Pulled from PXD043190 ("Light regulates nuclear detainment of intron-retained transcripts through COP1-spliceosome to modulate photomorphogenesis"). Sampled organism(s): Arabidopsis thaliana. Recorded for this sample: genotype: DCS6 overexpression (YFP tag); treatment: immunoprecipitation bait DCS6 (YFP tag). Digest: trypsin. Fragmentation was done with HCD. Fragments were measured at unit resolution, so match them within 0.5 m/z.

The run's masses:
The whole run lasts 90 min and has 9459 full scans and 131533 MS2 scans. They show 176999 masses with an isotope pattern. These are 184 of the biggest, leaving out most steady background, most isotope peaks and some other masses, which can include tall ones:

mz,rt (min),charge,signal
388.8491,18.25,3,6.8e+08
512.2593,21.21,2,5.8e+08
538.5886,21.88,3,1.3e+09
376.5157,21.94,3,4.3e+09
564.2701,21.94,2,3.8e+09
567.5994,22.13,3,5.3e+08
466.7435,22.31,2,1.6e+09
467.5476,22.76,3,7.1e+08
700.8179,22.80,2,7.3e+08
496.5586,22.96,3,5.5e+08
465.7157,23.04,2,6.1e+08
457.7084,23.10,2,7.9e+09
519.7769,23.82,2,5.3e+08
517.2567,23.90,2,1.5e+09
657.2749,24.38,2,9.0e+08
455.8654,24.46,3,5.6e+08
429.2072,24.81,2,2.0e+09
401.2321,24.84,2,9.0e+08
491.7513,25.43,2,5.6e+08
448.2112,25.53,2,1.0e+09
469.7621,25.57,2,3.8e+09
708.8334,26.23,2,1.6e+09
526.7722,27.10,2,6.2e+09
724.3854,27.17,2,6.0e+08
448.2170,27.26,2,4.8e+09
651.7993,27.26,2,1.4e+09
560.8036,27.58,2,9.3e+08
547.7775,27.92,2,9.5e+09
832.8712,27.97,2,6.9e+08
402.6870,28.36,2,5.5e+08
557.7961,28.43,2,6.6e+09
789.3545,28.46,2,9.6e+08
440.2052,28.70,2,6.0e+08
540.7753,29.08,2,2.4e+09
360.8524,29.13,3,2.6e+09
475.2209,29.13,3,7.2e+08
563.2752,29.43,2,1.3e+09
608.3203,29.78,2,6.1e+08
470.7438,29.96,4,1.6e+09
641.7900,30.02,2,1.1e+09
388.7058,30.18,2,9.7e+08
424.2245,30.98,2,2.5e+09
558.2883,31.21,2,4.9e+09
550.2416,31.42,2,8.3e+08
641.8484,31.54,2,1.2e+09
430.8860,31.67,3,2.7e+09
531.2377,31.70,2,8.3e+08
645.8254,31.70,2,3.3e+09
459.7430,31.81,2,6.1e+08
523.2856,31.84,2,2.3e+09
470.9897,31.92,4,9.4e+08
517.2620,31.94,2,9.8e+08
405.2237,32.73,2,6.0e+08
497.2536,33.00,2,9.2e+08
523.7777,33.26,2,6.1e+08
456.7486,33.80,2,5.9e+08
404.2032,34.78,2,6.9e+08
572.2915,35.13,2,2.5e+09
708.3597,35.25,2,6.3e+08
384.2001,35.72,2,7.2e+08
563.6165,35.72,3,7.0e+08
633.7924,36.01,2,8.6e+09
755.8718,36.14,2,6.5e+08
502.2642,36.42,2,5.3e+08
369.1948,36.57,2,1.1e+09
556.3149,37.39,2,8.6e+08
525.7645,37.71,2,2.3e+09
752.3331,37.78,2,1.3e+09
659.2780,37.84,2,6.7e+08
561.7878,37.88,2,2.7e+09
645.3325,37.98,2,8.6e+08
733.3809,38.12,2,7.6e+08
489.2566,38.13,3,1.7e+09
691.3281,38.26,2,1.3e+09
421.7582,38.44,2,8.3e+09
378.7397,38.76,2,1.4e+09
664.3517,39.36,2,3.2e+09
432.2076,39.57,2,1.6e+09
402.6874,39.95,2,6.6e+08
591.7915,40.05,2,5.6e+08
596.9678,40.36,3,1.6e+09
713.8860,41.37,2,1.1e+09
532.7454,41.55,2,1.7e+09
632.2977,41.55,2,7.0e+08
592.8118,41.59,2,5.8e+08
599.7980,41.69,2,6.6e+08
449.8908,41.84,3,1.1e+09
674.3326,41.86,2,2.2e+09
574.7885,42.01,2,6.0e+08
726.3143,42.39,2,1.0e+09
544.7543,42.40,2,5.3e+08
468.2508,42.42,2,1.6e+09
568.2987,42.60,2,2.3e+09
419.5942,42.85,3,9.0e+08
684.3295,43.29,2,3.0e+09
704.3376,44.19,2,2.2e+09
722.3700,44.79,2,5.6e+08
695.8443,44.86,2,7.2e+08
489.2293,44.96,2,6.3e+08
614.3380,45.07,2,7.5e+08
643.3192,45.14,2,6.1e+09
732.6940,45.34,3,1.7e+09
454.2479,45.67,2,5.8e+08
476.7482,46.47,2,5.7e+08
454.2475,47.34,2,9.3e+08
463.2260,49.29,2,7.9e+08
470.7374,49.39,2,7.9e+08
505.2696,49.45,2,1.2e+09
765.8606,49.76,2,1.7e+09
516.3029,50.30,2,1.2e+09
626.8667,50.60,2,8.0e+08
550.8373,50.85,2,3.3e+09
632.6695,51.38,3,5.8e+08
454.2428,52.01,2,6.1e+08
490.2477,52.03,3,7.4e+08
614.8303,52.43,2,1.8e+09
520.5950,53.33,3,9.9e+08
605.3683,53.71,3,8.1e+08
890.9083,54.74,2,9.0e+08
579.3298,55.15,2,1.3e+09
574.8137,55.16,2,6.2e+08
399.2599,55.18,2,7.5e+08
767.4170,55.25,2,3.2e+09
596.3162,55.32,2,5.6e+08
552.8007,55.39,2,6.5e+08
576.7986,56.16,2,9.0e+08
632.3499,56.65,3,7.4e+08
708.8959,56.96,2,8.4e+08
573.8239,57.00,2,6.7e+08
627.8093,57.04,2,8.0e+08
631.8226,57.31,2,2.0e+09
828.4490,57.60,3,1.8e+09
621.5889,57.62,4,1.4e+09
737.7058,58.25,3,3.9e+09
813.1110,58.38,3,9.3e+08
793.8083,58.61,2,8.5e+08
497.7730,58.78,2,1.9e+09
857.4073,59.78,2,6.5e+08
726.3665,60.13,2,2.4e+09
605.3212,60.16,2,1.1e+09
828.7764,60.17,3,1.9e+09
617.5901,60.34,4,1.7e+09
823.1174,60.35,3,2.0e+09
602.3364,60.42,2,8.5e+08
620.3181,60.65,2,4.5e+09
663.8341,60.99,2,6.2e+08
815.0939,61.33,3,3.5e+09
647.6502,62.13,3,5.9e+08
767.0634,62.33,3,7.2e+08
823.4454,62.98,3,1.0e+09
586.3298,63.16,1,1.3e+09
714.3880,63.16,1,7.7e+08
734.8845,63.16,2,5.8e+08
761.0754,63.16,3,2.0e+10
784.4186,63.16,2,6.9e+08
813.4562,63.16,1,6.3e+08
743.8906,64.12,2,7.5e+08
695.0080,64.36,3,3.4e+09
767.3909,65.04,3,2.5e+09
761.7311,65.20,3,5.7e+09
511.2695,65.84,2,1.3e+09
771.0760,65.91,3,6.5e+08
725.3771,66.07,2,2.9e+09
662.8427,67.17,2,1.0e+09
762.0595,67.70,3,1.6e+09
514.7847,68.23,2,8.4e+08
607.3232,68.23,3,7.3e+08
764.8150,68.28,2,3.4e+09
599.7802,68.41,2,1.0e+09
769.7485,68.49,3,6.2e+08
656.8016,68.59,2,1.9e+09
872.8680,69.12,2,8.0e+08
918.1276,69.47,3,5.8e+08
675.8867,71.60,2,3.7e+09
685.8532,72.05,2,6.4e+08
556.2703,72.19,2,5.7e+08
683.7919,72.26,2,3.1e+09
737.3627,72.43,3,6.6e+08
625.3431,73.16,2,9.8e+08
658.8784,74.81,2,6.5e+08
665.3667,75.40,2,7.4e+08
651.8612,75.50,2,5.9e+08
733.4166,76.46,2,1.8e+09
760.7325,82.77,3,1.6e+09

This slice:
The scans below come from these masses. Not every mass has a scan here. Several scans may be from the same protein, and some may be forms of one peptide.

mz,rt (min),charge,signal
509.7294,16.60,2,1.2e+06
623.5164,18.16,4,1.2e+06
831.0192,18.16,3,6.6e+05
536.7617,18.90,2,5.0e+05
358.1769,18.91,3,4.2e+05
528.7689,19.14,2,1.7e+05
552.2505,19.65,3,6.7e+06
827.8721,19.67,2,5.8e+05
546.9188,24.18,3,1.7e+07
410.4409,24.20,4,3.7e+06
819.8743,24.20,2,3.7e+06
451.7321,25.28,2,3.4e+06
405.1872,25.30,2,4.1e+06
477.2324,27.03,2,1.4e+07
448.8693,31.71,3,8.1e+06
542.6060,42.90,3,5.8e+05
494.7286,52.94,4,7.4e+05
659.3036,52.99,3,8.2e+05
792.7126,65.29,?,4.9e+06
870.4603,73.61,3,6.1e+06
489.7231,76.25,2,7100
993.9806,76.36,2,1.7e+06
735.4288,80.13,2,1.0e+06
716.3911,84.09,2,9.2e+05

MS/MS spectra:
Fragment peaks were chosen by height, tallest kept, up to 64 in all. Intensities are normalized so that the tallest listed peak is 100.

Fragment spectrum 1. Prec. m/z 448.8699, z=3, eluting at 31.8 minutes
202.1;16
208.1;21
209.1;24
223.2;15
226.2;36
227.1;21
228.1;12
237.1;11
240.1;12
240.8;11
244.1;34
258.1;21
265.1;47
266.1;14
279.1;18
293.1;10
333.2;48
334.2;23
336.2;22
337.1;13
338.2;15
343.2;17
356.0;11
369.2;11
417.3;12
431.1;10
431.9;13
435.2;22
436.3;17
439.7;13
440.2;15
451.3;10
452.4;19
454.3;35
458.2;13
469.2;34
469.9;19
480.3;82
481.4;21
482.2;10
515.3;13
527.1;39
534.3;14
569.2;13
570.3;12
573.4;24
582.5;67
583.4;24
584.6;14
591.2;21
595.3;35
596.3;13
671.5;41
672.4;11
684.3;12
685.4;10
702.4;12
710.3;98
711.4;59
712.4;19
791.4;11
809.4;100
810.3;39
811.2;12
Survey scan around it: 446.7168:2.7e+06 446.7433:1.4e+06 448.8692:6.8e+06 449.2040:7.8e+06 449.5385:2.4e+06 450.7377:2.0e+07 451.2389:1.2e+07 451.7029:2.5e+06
Top hit: YEDKVDDFGEK
Probability correct: 99%
Source protein: Reticulon-like protein B3 (RTNLB3, Q9SH59)
Interpreted peaks: 333.2 is y3, 480.3 is y4, 595.3 is y5, 710.3 is y6, 809.4 is y7, 469.2 is y8²⁺, 527.1 is y9²⁺, 293.1 is b2, 265.1 is a2, 481.4 is y4 M+1, 596.3 is y5 M+1, 711.4 is y6 M+1, 810.3 is y7 M+1

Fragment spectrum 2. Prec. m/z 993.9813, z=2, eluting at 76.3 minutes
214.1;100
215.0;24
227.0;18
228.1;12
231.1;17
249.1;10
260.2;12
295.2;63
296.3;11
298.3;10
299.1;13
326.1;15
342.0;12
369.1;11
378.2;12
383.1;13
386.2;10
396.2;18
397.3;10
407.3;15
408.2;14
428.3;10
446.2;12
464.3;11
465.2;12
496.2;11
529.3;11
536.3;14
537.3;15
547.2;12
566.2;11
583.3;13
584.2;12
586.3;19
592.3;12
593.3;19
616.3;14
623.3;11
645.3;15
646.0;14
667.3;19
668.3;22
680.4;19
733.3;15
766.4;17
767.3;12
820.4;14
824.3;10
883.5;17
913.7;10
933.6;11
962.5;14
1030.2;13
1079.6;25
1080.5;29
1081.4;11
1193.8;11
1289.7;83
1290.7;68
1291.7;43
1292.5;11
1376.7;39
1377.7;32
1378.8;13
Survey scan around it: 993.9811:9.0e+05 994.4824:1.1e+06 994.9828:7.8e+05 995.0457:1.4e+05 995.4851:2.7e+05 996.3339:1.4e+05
Top hit: FM(ox)TSGASPLSPEVMEFLK
Probability correct: 99%
Source protein: Long chain acyl-CoA synthetase 6, peroxisomal (LACS6, Q8LPS1)
Interpreted peaks: 260.2 is y2, 407.3 is y3, 536.3 is y4, 667.3 is y5, 766.4 is y6, 1079.6 is y9, 1289.7 is y11, 645.3 is y11²⁺, 1376.7 is y12, 295.2 is b2, 396.2 is b3, 378.2 is b3-H2O, 465.2 is b4-H2O, 593.3 is b6-H2O, 583.3 is a6, 1290.7 is y11 M+1, 1377.7 is y12 M+1

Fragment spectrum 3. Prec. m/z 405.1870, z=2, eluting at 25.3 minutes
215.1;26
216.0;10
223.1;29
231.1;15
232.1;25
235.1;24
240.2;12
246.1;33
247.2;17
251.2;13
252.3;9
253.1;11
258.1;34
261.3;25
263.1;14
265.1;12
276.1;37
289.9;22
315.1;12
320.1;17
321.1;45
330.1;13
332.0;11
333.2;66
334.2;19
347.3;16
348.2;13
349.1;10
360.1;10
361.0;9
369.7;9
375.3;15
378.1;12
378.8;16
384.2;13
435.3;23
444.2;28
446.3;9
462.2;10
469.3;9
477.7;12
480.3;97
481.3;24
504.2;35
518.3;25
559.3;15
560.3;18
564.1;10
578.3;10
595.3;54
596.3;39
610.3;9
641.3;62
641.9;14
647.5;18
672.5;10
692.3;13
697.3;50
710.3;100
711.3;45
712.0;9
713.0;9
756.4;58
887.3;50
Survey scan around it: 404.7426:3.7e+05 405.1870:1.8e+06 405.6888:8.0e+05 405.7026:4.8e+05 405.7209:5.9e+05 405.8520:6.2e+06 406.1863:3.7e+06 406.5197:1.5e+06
Compared with scan 1, this peptide measures about 535.23 Da lighter. Shared peaks include that scan's y3, y4, y5 and y6.
Top hit: VDDFGEK
Probability correct: 95%
Source protein: Reticulon-like protein B3 (RTNLB3, Q9SH59)
Interpreted peaks: 276.1 is y2, 333.2 is y3, 480.3 is y4, 595.3 is y5, 710.3 is y6, 215.1 is b2, 330.1 is b3, 462.2 is y4-H2O, 578.3 is y5-NH3, 692.3 is y6-H2O, 481.3 is y4 M+1, 711.3 is y6 M+1

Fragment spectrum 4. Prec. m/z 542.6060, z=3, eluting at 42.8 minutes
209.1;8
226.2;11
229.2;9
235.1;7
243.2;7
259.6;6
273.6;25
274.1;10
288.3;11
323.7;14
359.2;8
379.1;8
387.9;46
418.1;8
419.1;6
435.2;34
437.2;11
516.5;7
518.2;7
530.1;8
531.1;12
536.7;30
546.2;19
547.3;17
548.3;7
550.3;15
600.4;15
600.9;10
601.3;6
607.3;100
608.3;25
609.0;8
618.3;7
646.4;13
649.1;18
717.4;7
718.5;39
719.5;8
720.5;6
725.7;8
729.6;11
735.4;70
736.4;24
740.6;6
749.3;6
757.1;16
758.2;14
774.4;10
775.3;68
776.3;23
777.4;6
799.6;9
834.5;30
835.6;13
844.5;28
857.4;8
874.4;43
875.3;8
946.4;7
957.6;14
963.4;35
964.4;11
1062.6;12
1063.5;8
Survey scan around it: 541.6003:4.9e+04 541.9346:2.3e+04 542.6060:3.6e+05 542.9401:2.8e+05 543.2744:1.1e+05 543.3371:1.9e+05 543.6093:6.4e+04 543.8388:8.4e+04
Top hit: QNSPHVEVQGDFIR
Probability correct: 99%
Source protein: La-related protein 1C (LARP1C, Q94K80)
Interpreted peaks: 288.3 is y2, 435.2 is y3, 550.3 is y4, 607.3 is y5, 735.4 is y6, 834.5 is y7, 963.4 is y8, 1062.6 is y9, 600.4 is y10²⁺, 649.1 is y11²⁺, 749.3 is y13²⁺, 243.2 is b2, 226.2 is b2-NH3, 546.2 is b5-H2O, 646.4 is b6-NH3, 774.4 is b7-H2O, 387.9 is b7-H2O²⁺, 437.2 is b8-H2O²⁺, 536.7 is precursor-H2O³⁺, 608.3 is y5 M+1, 736.4 is y6 M+1, 835.6 is y7 M+1, 964.4 is y8 M+1, 1063.5 is y9 M+1

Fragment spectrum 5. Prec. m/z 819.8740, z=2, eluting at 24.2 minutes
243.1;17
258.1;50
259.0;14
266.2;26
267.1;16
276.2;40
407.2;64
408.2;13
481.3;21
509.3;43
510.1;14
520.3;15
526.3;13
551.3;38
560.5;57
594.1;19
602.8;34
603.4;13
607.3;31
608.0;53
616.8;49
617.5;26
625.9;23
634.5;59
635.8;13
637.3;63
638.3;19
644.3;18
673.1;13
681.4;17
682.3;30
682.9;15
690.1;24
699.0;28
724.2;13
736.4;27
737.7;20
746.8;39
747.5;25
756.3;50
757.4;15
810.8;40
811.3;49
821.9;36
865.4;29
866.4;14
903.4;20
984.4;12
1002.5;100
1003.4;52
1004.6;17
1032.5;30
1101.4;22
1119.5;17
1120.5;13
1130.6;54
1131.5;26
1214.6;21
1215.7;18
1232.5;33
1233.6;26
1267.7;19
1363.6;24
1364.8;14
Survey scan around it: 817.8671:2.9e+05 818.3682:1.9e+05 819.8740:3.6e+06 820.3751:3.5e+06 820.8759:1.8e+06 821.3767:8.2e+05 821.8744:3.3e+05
Top hit: (ac)-AEEHKHEESIMEK
Probability correct: 99%
Source protein: Reticulon-like protein B3 (RTNLB3, Q9SH59)
Interpreted peaks: 276.2 is y2, 407.2 is y3, 520.3 is y4, 607.3 is y5, 736.4 is y6, 865.4 is y7, 1002.5 is y8, 1130.6 is y9, 1267.7 is y10, 634.5 is y10²⁺, 699.0 is y11²⁺, 243.1 is b2, 509.3 is b4, 637.3 is b5, 903.4 is b7, 1032.5 is b8, 1119.5 is b9, 560.5 is b9²⁺, 1232.5 is b10, 616.8 is b10²⁺, 1363.6 is b11, 682.3 is b11²⁺, 984.4 is y8-H2O, 756.3 is b6-H2O, 1101.4 is b9-H2O, 1214.6 is b10-H2O, 481.3 is a4, 811.3 is precursor-H2O²⁺, 408.2 is y3 M+1, 510.1 is b4 M+1, 638.3 is b5 M+1, 757.4 is b6-H2O M+1, 866.4 is y7 M+1, 1003.4 is y8 M+1, 1120.5 is b9 M+1, 1131.5 is y9 M+1, 1215.7 is b10-H2O M+1, 1233.6 is b10 M+1, 1364.8 is b11 M+1

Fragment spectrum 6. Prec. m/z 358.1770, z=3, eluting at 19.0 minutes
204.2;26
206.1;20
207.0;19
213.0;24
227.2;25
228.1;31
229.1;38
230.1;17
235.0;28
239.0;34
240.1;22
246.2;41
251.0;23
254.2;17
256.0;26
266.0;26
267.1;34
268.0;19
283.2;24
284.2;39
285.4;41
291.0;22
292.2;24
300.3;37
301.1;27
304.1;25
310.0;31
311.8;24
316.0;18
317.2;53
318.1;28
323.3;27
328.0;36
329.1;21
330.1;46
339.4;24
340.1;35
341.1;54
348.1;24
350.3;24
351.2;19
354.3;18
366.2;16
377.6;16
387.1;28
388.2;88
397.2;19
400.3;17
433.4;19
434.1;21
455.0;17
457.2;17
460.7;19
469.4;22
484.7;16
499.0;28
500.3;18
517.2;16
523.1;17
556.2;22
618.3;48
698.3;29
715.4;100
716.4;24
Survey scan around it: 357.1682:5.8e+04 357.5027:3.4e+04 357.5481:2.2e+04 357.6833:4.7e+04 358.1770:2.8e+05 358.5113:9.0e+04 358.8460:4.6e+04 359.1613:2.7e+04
Top hit: YGHPTEAAAR
Probability correct: 99%
Source protein: GDSL esterase/lipase At5g55050 (At5g55050, Q9FIA1)
Interpreted peaks: 246.2 is y2, 317.2 is y3, 388.2 is y4, 517.2 is y5, 618.3 is y6, 310.0 is y6²⁺, 715.4 is y7, 556.2 is b5, 340.1 is b3-H2O, 330.1 is a3, 228.1 is y2-H2O or b4²⁺, 716.4 is y7 M+1

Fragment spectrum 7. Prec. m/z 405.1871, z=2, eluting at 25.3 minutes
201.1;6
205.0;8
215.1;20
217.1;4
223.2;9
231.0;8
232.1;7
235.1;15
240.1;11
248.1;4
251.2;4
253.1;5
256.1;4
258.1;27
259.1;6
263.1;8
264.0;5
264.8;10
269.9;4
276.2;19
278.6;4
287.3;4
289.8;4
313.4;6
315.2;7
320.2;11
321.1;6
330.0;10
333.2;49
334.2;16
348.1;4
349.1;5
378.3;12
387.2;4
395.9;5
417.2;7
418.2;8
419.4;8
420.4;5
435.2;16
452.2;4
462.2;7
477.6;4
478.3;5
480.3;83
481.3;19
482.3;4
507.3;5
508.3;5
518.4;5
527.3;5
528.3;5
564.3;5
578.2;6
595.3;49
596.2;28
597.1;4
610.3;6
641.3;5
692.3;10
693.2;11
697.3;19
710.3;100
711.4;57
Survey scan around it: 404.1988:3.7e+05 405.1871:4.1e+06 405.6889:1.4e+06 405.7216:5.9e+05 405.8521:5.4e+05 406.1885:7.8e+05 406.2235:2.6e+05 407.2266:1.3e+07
The same precursor as scan 3 and at about the same time. The peaks in common include scan 3's b2, b3, y2, y3, y4, y5 and y6.
Top hit: VDDFGEK
Probability correct: 99%
Source protein: Reticulon-like protein B3 (RTNLB3, Q9SH59)
Interpreted peaks: 276.2 is y2, 333.2 is y3, 480.3 is y4, 595.3 is y5, 710.3 is y6, 215.1 is b2, 330.0 is b3, 258.1 is y2-H2O, 315.2 is y3-H2O, 692.3 is y6-H2O, 481.3 is y4 M+1, 711.4 is y6 M+1

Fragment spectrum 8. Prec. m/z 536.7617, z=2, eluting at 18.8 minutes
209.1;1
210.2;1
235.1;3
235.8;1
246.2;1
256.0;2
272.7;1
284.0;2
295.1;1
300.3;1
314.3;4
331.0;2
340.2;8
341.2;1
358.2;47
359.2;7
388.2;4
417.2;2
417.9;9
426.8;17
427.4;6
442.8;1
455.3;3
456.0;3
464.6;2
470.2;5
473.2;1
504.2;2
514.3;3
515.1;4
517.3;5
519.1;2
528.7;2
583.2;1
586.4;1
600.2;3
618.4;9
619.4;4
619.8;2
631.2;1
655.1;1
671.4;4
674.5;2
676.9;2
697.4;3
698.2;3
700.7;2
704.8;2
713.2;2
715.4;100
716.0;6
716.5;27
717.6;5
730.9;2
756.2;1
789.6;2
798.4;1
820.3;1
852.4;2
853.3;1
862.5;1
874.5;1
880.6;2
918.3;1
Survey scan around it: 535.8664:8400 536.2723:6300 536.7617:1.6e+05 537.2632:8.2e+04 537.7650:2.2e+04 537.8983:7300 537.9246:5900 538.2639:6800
Same neutral mass as scan 6, at another charge and at about the same time. Recurring here: that scan's y4, y5, y6 and y7.
Top hit: YGHPTEAAAR
Probability correct: 99%
Source protein: GDSL esterase/lipase At5g55050 (At5g55050, Q9FIA1)
Interpreted peaks: 388.2 is y4, 517.3 is y5, 618.4 is y6, 715.4 is y7, 426.8 is y8²⁺, 358.2 is b3, 455.3 is b4, 697.4 is y7-H2O, 417.9 is y8-H2O²⁺, 340.2 is b3-H2O, 359.2 is b3 M+1, 619.4 is y6 M+1

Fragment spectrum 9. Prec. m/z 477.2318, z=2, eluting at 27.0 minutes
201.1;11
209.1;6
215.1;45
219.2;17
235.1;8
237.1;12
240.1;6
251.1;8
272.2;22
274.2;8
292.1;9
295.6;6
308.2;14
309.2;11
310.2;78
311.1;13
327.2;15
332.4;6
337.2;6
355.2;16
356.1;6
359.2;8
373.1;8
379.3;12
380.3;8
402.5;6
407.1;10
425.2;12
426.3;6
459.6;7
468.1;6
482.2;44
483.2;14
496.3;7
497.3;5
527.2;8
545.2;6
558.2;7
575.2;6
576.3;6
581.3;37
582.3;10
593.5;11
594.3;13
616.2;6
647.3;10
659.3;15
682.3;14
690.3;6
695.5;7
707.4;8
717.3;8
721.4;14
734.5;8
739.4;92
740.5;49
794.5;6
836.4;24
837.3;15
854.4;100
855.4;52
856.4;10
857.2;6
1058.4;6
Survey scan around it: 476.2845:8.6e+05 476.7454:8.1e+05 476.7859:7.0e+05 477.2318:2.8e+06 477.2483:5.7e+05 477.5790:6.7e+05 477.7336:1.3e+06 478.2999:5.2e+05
Top hit: VDGTVGDYK
Probability correct: 99%
Source protein: Long chain acyl-CoA synthetase 6, peroxisomal (LACS6, Q8LPS1)
Interpreted peaks: 310.2 is y2, 425.2 is y3, 482.2 is y4, 581.3 is y5, 682.3 is y6, 739.4 is y7, 854.4 is y8, 215.1 is b2, 272.2 is b3, 373.1 is b4, 292.1 is y2-H2O, 407.1 is y3-H2O, 721.4 is y7-H2O, 836.4 is y8-H2O, 355.2 is b4-H2O, 616.2 is a7, 483.2 is y4 M+1, 582.3 is y5 M+1, 740.5 is y7 M+1, 855.4 is y8 M+1

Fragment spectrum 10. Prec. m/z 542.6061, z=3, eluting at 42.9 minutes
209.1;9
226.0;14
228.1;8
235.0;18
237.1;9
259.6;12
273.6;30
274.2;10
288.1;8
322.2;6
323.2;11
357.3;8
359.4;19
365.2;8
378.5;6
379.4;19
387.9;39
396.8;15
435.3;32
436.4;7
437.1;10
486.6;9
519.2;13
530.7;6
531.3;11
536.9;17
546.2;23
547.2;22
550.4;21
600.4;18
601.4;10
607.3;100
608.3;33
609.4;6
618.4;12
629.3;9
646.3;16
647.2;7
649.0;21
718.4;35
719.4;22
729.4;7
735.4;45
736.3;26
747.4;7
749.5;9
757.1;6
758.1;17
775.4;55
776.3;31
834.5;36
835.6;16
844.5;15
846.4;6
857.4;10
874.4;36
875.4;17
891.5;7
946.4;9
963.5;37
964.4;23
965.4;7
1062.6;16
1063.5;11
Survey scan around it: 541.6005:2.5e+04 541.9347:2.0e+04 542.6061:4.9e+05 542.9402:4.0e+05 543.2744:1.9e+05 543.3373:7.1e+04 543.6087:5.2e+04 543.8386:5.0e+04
Same precursor as scan 4 and at about the same time. Shared peaks include that scan's y5, y6, y7, y8, y9, y10²⁺, y11²⁺ and y13²⁺.
Top hit: QNSPHVEVQGDFIR
Probability correct: 99%
Source protein: La-related protein 1C (LARP1C, Q94K80)
Interpreted peaks: 288.1 is y2, 435.3 is y3, 550.4 is y4, 607.3 is y5, 735.4 is y6, 834.5 is y7, 963.5 is y8, 1062.6 is y9, 600.4 is y10²⁺, 649.0 is y11²⁺, 749.5 is y13²⁺, 396.8 is b7²⁺, 891.5 is b8, 546.2 is b5-H2O, 646.3 is b6-NH3, 387.9 is b7-H2O²⁺, 536.9 is precursor-H2O³⁺, 436.4 is y3 M+1, 608.3 is y5 M+1, 647.2 is b6-NH3 M+1, 736.3 is y6 M+1, 835.6 is y7 M+1, 964.4 is y8 M+1, 1063.5 is y9 M+1

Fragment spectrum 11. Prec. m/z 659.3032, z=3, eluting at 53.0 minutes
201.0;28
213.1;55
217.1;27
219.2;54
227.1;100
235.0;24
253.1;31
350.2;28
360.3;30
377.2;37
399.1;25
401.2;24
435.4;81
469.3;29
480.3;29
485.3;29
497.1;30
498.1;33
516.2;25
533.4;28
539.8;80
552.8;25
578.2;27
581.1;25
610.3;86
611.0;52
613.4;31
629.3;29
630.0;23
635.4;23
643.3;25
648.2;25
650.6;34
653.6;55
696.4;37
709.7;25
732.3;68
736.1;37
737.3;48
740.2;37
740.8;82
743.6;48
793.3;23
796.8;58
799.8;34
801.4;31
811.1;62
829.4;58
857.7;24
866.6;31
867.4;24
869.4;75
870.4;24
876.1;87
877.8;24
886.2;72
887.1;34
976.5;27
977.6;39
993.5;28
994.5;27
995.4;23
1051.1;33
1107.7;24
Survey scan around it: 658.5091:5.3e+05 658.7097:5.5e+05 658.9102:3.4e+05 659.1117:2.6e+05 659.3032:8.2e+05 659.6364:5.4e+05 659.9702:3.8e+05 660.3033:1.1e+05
Top hit: FPDHPDIATLHDNFEHA
Probability correct: 99%
Source protein: Long chain acyl-CoA synthetase 6, peroxisomal (LACS6, Q8LPS1)
Interpreted peaks: 227.1 is y2, 732.3 is y6, 869.4 is y7, 435.4 is y7²⁺, 740.8 is y13²⁺, 539.8 is y14³⁺, 866.6 is y15²⁺, 360.3 is b3, 497.1 is b4, 498.1 is b9²⁺, 1107.7 is b10, 737.3 is b13²⁺, 811.1 is b14²⁺, 630.0 is b16³⁺, 485.3 is y4-H2O, 533.4 is y9-H2O²⁺, 976.5 is b9-H2O, 217.1 is a2, 469.3 is a4, 653.6 is precursor-H2O³⁺, 870.4 is y7 M+1

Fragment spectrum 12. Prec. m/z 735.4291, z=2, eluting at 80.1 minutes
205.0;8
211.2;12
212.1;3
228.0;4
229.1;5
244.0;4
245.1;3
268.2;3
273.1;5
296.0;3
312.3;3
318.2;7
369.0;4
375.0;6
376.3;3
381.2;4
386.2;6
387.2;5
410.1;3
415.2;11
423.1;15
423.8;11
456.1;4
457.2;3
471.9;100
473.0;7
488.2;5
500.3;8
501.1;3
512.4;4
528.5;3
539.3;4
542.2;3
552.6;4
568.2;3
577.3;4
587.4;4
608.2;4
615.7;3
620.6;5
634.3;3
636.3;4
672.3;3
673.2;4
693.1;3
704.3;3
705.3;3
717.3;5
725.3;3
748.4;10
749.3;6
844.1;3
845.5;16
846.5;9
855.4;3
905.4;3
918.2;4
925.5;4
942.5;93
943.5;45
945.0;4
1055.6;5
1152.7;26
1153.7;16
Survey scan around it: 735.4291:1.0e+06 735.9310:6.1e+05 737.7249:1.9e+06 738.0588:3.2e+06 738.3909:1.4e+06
Top hit: FGLPLPPPYLSLR
Probability correct: 99%
Source protein: GDSL esterase/lipase At5g55050 (At5g55050, Q9FIA1)
Interpreted peaks: 748.4 is y6, 845.5 is y7, 423.1 is y7²⁺, 942.5 is y8, 471.9 is y8²⁺, 1055.6 is y9, 1152.7 is y10, 205.0 is b2, 318.2 is b3, 415.2 is b4, 634.3 is y5-NH3, 925.5 is y8-NH3, 500.3 is a5, 749.3 is y6 M+1, 846.5 is y7 M+1, 943.5 is y8 M+1, 1153.7 is y10 M+1

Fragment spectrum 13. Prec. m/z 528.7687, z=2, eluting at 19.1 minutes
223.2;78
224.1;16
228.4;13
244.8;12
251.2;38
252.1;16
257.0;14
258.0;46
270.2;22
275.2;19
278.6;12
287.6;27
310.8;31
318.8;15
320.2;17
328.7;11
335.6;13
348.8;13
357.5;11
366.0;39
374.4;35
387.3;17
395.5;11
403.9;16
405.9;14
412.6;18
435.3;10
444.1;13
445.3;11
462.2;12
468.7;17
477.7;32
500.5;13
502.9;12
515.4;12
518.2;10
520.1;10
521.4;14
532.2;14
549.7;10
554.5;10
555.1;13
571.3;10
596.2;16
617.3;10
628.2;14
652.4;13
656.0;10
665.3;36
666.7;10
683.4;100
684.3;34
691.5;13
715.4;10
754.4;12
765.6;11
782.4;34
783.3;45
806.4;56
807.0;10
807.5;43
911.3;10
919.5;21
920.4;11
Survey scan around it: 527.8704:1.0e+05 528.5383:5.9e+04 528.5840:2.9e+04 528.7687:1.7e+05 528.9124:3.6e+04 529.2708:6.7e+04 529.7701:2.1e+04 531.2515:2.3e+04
Top hit: HIDSTEVQK
Probability correct: 99%
Source protein: J domain-containing protein (AXX17_At2g04360, A0A178VXT9)
Interpreted peaks: 275.2 is y2, 374.4 is y3, 691.5 is y6, 806.4 is y7, 403.9 is y7²⁺, 919.5 is y8, 251.2 is b2, 683.4 is b6, 782.4 is b7, 435.3 is b4-H2O, 665.3 is b6-H2O, 223.2 is a2, 684.3 is b6 M+1, 920.4 is y8 M+1

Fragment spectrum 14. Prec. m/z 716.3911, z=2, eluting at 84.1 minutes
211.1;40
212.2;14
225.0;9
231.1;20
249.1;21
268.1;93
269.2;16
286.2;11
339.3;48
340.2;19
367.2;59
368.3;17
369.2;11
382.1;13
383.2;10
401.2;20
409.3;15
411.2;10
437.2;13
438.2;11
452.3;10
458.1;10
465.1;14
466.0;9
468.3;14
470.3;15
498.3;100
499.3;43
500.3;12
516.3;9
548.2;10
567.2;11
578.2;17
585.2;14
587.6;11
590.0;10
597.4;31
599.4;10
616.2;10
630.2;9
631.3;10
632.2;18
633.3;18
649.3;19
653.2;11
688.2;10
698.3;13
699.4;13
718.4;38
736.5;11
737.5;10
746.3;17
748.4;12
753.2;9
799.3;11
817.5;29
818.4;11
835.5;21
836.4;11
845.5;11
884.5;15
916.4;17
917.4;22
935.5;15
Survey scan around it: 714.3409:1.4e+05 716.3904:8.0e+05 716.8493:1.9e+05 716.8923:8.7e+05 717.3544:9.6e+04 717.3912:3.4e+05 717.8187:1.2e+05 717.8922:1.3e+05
Top hit: TM(ox)TDLASVVPIGVL
Probability correct: 99%
Source protein: hypothetical protein (AT9943_LOCUS18461, A0A7G2F653)
Interpreted peaks: 231.1 is y2, 401.2 is y4, 498.3 is y5, 597.4 is y6, 249.1 is b2, 465.1 is b4, 578.2 is b5, 649.3 is b6, 631.3 is b6-H2O, 916.4 is b9-H2O, 437.2 is a4, 499.3 is y5 M+1

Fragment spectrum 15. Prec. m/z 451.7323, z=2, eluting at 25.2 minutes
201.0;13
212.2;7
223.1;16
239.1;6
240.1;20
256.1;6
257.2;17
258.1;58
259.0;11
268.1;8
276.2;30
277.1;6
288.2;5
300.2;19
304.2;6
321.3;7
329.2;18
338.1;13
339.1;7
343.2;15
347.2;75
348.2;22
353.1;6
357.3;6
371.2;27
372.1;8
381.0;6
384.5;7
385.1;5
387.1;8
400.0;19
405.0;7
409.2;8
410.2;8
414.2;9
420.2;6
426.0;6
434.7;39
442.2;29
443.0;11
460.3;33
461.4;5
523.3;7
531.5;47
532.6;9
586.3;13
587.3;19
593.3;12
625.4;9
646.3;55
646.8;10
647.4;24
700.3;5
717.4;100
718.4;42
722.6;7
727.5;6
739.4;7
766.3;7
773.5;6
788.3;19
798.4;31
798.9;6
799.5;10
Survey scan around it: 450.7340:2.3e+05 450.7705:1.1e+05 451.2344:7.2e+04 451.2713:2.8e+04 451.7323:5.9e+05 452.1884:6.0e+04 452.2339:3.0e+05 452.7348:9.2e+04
Top hit: NAADAIAEK
Probability correct: 99%
Source protein: GDSL esterase/lipase At5g55050 (At5g55050, Q9FIA1)
Interpreted peaks: 276.2 is y2, 347.2 is y3, 460.3 is y4, 531.5 is y5, 646.3 is y6, 717.4 is y7, 788.3 is y8, 257.2 is b3, 329.2 is y3-H2O, 700.3 is y7-NH3, 239.1 is b3-H2O, 240.1 is b3-NH3, 739.4 is b8-NH3, 461.4 is y4 M+1, 532.6 is y5 M+1, 718.4 is y7 M+1

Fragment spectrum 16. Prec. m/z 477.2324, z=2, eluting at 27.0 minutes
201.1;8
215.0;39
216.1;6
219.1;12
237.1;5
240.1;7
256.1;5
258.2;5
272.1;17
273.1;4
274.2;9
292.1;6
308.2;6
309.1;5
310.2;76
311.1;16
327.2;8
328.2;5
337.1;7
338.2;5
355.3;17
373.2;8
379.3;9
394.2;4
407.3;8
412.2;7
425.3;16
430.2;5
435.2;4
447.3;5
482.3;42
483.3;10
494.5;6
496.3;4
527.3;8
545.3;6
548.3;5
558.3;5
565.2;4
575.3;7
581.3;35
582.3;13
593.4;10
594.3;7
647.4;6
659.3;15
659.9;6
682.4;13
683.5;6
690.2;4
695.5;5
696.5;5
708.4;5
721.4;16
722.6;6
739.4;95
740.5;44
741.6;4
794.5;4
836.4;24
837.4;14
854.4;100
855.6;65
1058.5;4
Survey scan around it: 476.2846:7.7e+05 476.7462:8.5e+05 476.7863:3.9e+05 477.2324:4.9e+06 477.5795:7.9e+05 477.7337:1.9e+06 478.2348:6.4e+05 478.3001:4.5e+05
The same precursor as scan 9 and at about the same time. The peaks in common include scan 9's b4, y2, y3, y4, y5, y6, y7 and y8.
Top hit: VDGTVGDYK
Probability correct: 99%
Source protein: Long chain acyl-CoA synthetase 6, peroxisomal (LACS6, Q8LPS1)
Interpreted peaks: 310.2 is y2, 425.3 is y3, 482.3 is y4, 581.3 is y5, 682.4 is y6, 739.4 is y7, 854.4 is y8, 215.0 is b2, 272.1 is b3, 373.2 is b4, 292.1 is y2-H2O, 407.3 is y3-H2O, 721.4 is y7-H2O, 836.4 is y8-H2O, 355.3 is b4-H2O, 483.3 is y4 M+1, 582.3 is y5 M+1, 683.5 is y6 M+1, 722.6 is y7-H2O M+1, 740.5 is y7 M+1, 855.6 is y8 M+1

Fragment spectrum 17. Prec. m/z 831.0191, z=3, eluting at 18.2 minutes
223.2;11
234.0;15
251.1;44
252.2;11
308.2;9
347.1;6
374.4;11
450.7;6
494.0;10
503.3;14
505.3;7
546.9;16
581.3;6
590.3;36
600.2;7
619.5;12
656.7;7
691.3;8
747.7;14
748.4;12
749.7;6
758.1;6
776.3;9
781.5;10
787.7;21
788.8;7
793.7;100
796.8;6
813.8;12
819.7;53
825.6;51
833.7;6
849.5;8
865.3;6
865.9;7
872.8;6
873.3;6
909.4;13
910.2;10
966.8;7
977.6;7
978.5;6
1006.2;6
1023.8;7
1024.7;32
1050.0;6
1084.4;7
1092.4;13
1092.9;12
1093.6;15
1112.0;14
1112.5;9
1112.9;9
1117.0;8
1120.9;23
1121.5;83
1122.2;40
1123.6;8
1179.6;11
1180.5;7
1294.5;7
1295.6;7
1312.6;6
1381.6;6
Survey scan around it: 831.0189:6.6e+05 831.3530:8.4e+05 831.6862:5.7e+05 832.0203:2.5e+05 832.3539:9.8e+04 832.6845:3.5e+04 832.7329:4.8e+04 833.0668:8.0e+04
Top hit: IHGHDDSSSSSSDSDDDKNSASLK
Probability correct: 99%
Source protein: Reticulon-like protein B3 (RTNLB3, Q9SH59)
Interpreted peaks: 347.1 is y3, 505.3 is y5, 619.5 is y6, 747.7 is y7, 374.4 is y7²⁺, 977.6 is y9, 1179.6 is y11, 909.4 is y18²⁺, 966.8 is y19²⁺, 1092.9 is y21²⁺, 1120.9 is y22²⁺, 793.7 is y23³⁺, 251.1 is b2, 308.2 is b3, 849.5 is b8, 1312.6 is b13, 758.1 is b15²⁺, 872.8 is b17²⁺, 1112.0 is y22-H2O²⁺, 223.2 is a2 or b4²⁺, 546.9 is y10²⁺ or b11-H2O²⁺, 590.3 is y11²⁺ or b12-H2O²⁺, 1180.5 is y11 M+1

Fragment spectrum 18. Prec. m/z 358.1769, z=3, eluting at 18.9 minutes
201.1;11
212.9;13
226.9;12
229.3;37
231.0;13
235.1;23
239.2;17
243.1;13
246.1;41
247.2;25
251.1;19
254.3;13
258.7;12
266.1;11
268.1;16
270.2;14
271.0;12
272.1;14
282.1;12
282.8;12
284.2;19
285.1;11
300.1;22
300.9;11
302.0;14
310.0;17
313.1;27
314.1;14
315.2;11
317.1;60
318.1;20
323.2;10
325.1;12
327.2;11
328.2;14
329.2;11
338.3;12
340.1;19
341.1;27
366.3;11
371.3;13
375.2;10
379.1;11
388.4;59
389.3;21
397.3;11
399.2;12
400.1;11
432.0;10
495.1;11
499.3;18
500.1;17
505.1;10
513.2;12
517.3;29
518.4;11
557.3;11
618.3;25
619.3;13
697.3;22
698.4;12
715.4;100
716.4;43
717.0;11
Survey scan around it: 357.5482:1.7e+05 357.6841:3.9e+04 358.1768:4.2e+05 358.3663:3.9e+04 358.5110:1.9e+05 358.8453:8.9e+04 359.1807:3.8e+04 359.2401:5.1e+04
Same neutral mass as scan 8, in a different charge state and at about the same time. Shared peaks include that scan's y4, y5, y6 and y7.
Top hit: YGHPTEAAAR
Probability correct: 98%
Source protein: GDSL esterase/lipase At5g55050 (At5g55050, Q9FIA1)
Interpreted peaks: 246.1 is y2, 317.1 is y3, 388.4 is y4, 517.3 is y5, 618.3 is y6, 715.4 is y7, 389.3 is y4 M+1, 518.4 is y5 M+1, 619.3 is y6 M+1, 716.4 is y7 M+1

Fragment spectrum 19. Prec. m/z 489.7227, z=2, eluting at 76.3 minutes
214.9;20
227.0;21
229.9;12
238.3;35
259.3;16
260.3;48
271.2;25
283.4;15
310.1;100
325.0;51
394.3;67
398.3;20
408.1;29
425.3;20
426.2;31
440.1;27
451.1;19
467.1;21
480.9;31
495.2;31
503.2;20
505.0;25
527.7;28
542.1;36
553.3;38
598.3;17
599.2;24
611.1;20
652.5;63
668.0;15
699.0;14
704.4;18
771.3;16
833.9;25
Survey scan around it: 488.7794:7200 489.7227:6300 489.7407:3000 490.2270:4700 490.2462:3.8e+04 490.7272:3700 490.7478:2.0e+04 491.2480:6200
Top hit: no confident match

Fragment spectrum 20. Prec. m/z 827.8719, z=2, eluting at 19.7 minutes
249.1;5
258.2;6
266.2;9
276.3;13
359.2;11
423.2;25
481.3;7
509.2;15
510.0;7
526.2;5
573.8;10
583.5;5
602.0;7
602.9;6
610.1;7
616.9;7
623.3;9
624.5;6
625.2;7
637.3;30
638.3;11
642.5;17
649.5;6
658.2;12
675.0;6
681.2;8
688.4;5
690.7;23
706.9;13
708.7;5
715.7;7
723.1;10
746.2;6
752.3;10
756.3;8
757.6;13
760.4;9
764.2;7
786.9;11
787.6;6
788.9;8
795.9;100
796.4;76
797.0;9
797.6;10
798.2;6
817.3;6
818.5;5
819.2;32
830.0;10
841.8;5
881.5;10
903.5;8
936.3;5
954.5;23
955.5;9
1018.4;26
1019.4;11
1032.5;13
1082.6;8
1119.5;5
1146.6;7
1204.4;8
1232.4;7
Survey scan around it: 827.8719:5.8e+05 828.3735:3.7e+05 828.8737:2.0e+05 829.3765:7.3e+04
Compared with scan 5, the neutral mass is about 16.00 Da heavier. Shared peaks include scan 5's b4, b5, b7, b8, b9 and y2. Shifted by that mass: scan 5's y3 to 423.2, y5 to 623.3, y6 to 752.3, y7 to 881.5, y8 to 1018.4.
Top hit: (ac)-AEEHKHEESIM(ox)EK
Probability correct: 99%
Source protein: Reticulon-like protein B3 (RTNLB3, Q9SH59)
Interpreted peaks: 276.3 is y2, 423.2 is y3, 623.3 is y5, 752.3 is y6, 881.5 is y7, 1018.4 is y8, 1146.6 is y9, 573.8 is y9²⁺, 642.5 is y10²⁺, 706.9 is y11²⁺, 509.2 is b4, 637.3 is b5, 903.5 is b7, 1032.5 is b8, 1119.5 is b9, 258.2 is y2-H2O, 756.3 is b6-H2O, 481.3 is a4, 819.2 is precursor-H2O²⁺, 510.0 is b4 M+1, 638.3 is b5 M+1, 1019.4 is y8 M+1

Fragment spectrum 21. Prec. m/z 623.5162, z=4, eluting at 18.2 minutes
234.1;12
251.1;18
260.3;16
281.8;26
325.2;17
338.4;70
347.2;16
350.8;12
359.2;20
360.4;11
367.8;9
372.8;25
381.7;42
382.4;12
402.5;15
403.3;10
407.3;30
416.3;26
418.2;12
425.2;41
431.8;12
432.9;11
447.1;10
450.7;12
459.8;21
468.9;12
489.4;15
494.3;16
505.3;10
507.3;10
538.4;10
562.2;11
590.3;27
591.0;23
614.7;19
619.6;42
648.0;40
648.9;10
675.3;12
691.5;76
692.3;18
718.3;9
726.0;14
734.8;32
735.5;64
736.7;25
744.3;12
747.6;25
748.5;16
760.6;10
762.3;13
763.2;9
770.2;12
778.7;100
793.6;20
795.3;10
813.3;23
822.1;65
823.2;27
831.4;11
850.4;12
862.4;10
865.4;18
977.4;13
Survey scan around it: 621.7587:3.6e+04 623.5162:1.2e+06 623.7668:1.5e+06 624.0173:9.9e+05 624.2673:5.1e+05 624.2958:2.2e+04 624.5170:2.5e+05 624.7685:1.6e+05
Same neutral mass as scan 17, at another charge and at about the same time. Recurring here: that scan's y3, y5, y6, y7 and y9.
Top hit: IHGHDDSSSSSSDSDDDKNSASLK
Probability correct: 99%
Source protein: Reticulon-like protein B3 (RTNLB3, Q9SH59)
Interpreted peaks: 260.3 is y2, 347.2 is y3, 505.3 is y5, 619.6 is y6, 747.6 is y7, 862.4 is y8, 977.4 is y9, 648.0 is y12²⁺, 691.5 is y13²⁺, 734.8 is y14²⁺, 778.7 is y15²⁺, 822.1 is y16²⁺, 675.3 is b6, 338.4 is b6²⁺, 762.3 is b7, 381.7 is b7²⁺, 425.2 is b8²⁺, 468.9 is b9²⁺, 831.4 is b8-H2O

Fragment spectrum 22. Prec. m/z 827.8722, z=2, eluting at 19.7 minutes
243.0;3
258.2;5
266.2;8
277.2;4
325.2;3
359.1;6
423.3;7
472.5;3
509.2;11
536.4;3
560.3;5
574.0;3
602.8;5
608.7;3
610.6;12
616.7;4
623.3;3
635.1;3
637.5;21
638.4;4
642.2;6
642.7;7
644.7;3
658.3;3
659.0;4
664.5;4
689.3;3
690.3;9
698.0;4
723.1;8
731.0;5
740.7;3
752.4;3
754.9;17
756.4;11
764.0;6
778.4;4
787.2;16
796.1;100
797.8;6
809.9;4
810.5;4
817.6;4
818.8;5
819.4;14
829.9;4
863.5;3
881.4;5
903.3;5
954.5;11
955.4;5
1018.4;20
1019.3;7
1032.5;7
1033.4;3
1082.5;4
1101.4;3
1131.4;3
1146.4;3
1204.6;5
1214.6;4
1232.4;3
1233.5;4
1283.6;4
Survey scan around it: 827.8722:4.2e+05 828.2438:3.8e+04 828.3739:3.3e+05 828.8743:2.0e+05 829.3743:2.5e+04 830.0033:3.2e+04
Same precursor as scan 20 and at about the same time. The peaks in common include that scan's b7, b8, y3, y5, y6, y7, y8 and y9.
Top hit: (ac)-AEEHKHEESIM(ox)EK
Probability correct: 99%
Source protein: Reticulon-like protein B3 (RTNLB3, Q9SH59)
Interpreted peaks: 423.3 is y3, 536.4 is y4, 623.3 is y5, 752.4 is y6, 881.4 is y7, 1018.4 is y8, 1146.4 is y9, 1283.6 is y10, 243.0 is b2, 509.2 is b4, 637.5 is b5, 903.3 is b7, 1032.5 is b8, 1232.4 is b10, 690.3 is b11²⁺, 754.9 is b12²⁺, 258.2 is y2-H2O, 863.5 is y7-H2O, 756.4 is b6-H2O, 1101.4 is b9-H2O, 1214.6 is b10-H2O, 1204.6 is a10, 638.4 is b5 M+1, 1019.3 is y8 M+1, 1033.4 is b8 M+1

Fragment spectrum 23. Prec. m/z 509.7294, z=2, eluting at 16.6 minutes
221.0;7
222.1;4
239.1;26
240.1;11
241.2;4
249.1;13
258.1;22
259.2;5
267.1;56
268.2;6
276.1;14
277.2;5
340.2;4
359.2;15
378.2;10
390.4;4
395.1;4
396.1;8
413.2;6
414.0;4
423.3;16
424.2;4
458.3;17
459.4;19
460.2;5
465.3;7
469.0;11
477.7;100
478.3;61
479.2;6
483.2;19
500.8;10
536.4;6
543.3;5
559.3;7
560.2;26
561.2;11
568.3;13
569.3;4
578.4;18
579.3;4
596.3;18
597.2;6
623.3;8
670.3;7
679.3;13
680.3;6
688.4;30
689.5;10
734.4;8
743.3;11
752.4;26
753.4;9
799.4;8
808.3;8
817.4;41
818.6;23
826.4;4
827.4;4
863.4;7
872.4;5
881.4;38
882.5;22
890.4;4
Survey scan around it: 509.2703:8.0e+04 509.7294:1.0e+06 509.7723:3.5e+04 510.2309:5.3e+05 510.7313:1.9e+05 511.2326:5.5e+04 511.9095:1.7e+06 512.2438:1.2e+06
Against scan 20, the neutral mass is about 636.28 Da lighter. Shared peaks include that scan's y2, y3, y5, y6 and y7. Shifted by that mass: that scan's b7 to 267.1 (b2 here), b8 to 396.1 (b3 here), b9 to 483.2 (b4 here).
Top hit: HEESIM(ox)EK
Probability correct: 99%
Source protein: Reticulon-like protein B3 (RTNLB3, Q9SH59)
Interpreted peaks: 276.1 is y2, 423.3 is y3, 536.4 is y4, 623.3 is y5, 752.4 is y6, 881.4 is y7, 267.1 is b2, 396.1 is b3, 483.2 is b4, 596.3 is b5, 743.3 is b6, 872.4 is b7, 734.4 is y6-H2O, 863.4 is y7-H2O, 249.1 is b2-H2O, 378.2 is b3-H2O, 465.3 is b4-H2O, 578.4 is b5-H2O, 239.1 is a2, 568.3 is a5, 500.8 is precursor-H2O²⁺, 424.2 is y3 M+1, 579.3 is b5-H2O M+1, 597.2 is b5 M+1, 753.4 is y6 M+1, 882.5 is y7 M+1

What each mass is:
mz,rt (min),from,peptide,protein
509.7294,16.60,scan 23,HEESIM(ox)EK,RTNLB3
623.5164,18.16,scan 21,IHGHDDSSSSSSDSDDDKNSASLK,RTNLB3
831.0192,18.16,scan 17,IHGHDDSSSSSSDSDDDKNSASLK,RTNLB3
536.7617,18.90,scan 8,YGHPTEAAAR,At5g55050
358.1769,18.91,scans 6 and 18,YGHPTEAAAR,At5g55050
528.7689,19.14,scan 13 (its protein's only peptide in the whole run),HIDSTEVQK,J domain-containing protein (A0A178VXT9) (rests on one peptide)
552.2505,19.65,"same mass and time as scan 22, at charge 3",(ac)-AEEHKHEESIM(ox)EK,RTNLB3
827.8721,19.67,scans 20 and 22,(ac)-AEEHKHEESIM(ox)EK,RTNLB3
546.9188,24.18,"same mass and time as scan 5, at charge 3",(ac)-AEEHKHEESIMEK,RTNLB3
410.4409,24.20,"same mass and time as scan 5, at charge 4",(ac)-AEEHKHEESIMEK,RTNLB3
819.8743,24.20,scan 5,(ac)-AEEHKHEESIMEK,RTNLB3
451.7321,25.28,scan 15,NAADAIAEK,At5g55050
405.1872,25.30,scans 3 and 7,VDDFGEK,RTNLB3
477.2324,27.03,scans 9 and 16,VDGTVGDYK,LACS6
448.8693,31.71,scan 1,YEDKVDDFGEK,RTNLB3
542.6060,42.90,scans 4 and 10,QNSPHVEVQGDFIR,LARP1C
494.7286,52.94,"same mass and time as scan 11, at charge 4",FPDHPDIATLHDNFEHA,LACS6
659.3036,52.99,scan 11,FPDHPDIATLHDNFEHA,LACS6
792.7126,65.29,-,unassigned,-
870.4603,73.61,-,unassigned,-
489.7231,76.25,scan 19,unassigned,-
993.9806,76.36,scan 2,FM(ox)TSGASPLSPEVMEFLK,LACS6
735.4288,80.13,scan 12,FGLPLPPPYLSLR,At5g55050
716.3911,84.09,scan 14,TM(ox)TDLASVVPIGVL,hypothetical protein (A0A7G2F653)

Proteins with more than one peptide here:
- Scans 1, 3, 5, 7, 17, 20, 21, 22 and 23: 5 peptides of Reticulon-like protein B3 (RTNLB3, Q9SH59). These scans cover residues 2-14, 19-42 and 209-219 of its 255 residues.
- Scans 2, 9, 11 and 16: 3 peptides of Long chain acyl-CoA synthetase 6, peroxisomal (LACS6, Q8LPS1). These scans cover residues 77-93, 109-117 and 420-437 of its 701 residues.
- Scans 6, 8, 12, 15 and 18: 3 peptides of GDSL esterase/lipase At5g55050 (At5g55050, Q9FIA1). These scans cover residues 86-107 and 342-351 of its 376 residues.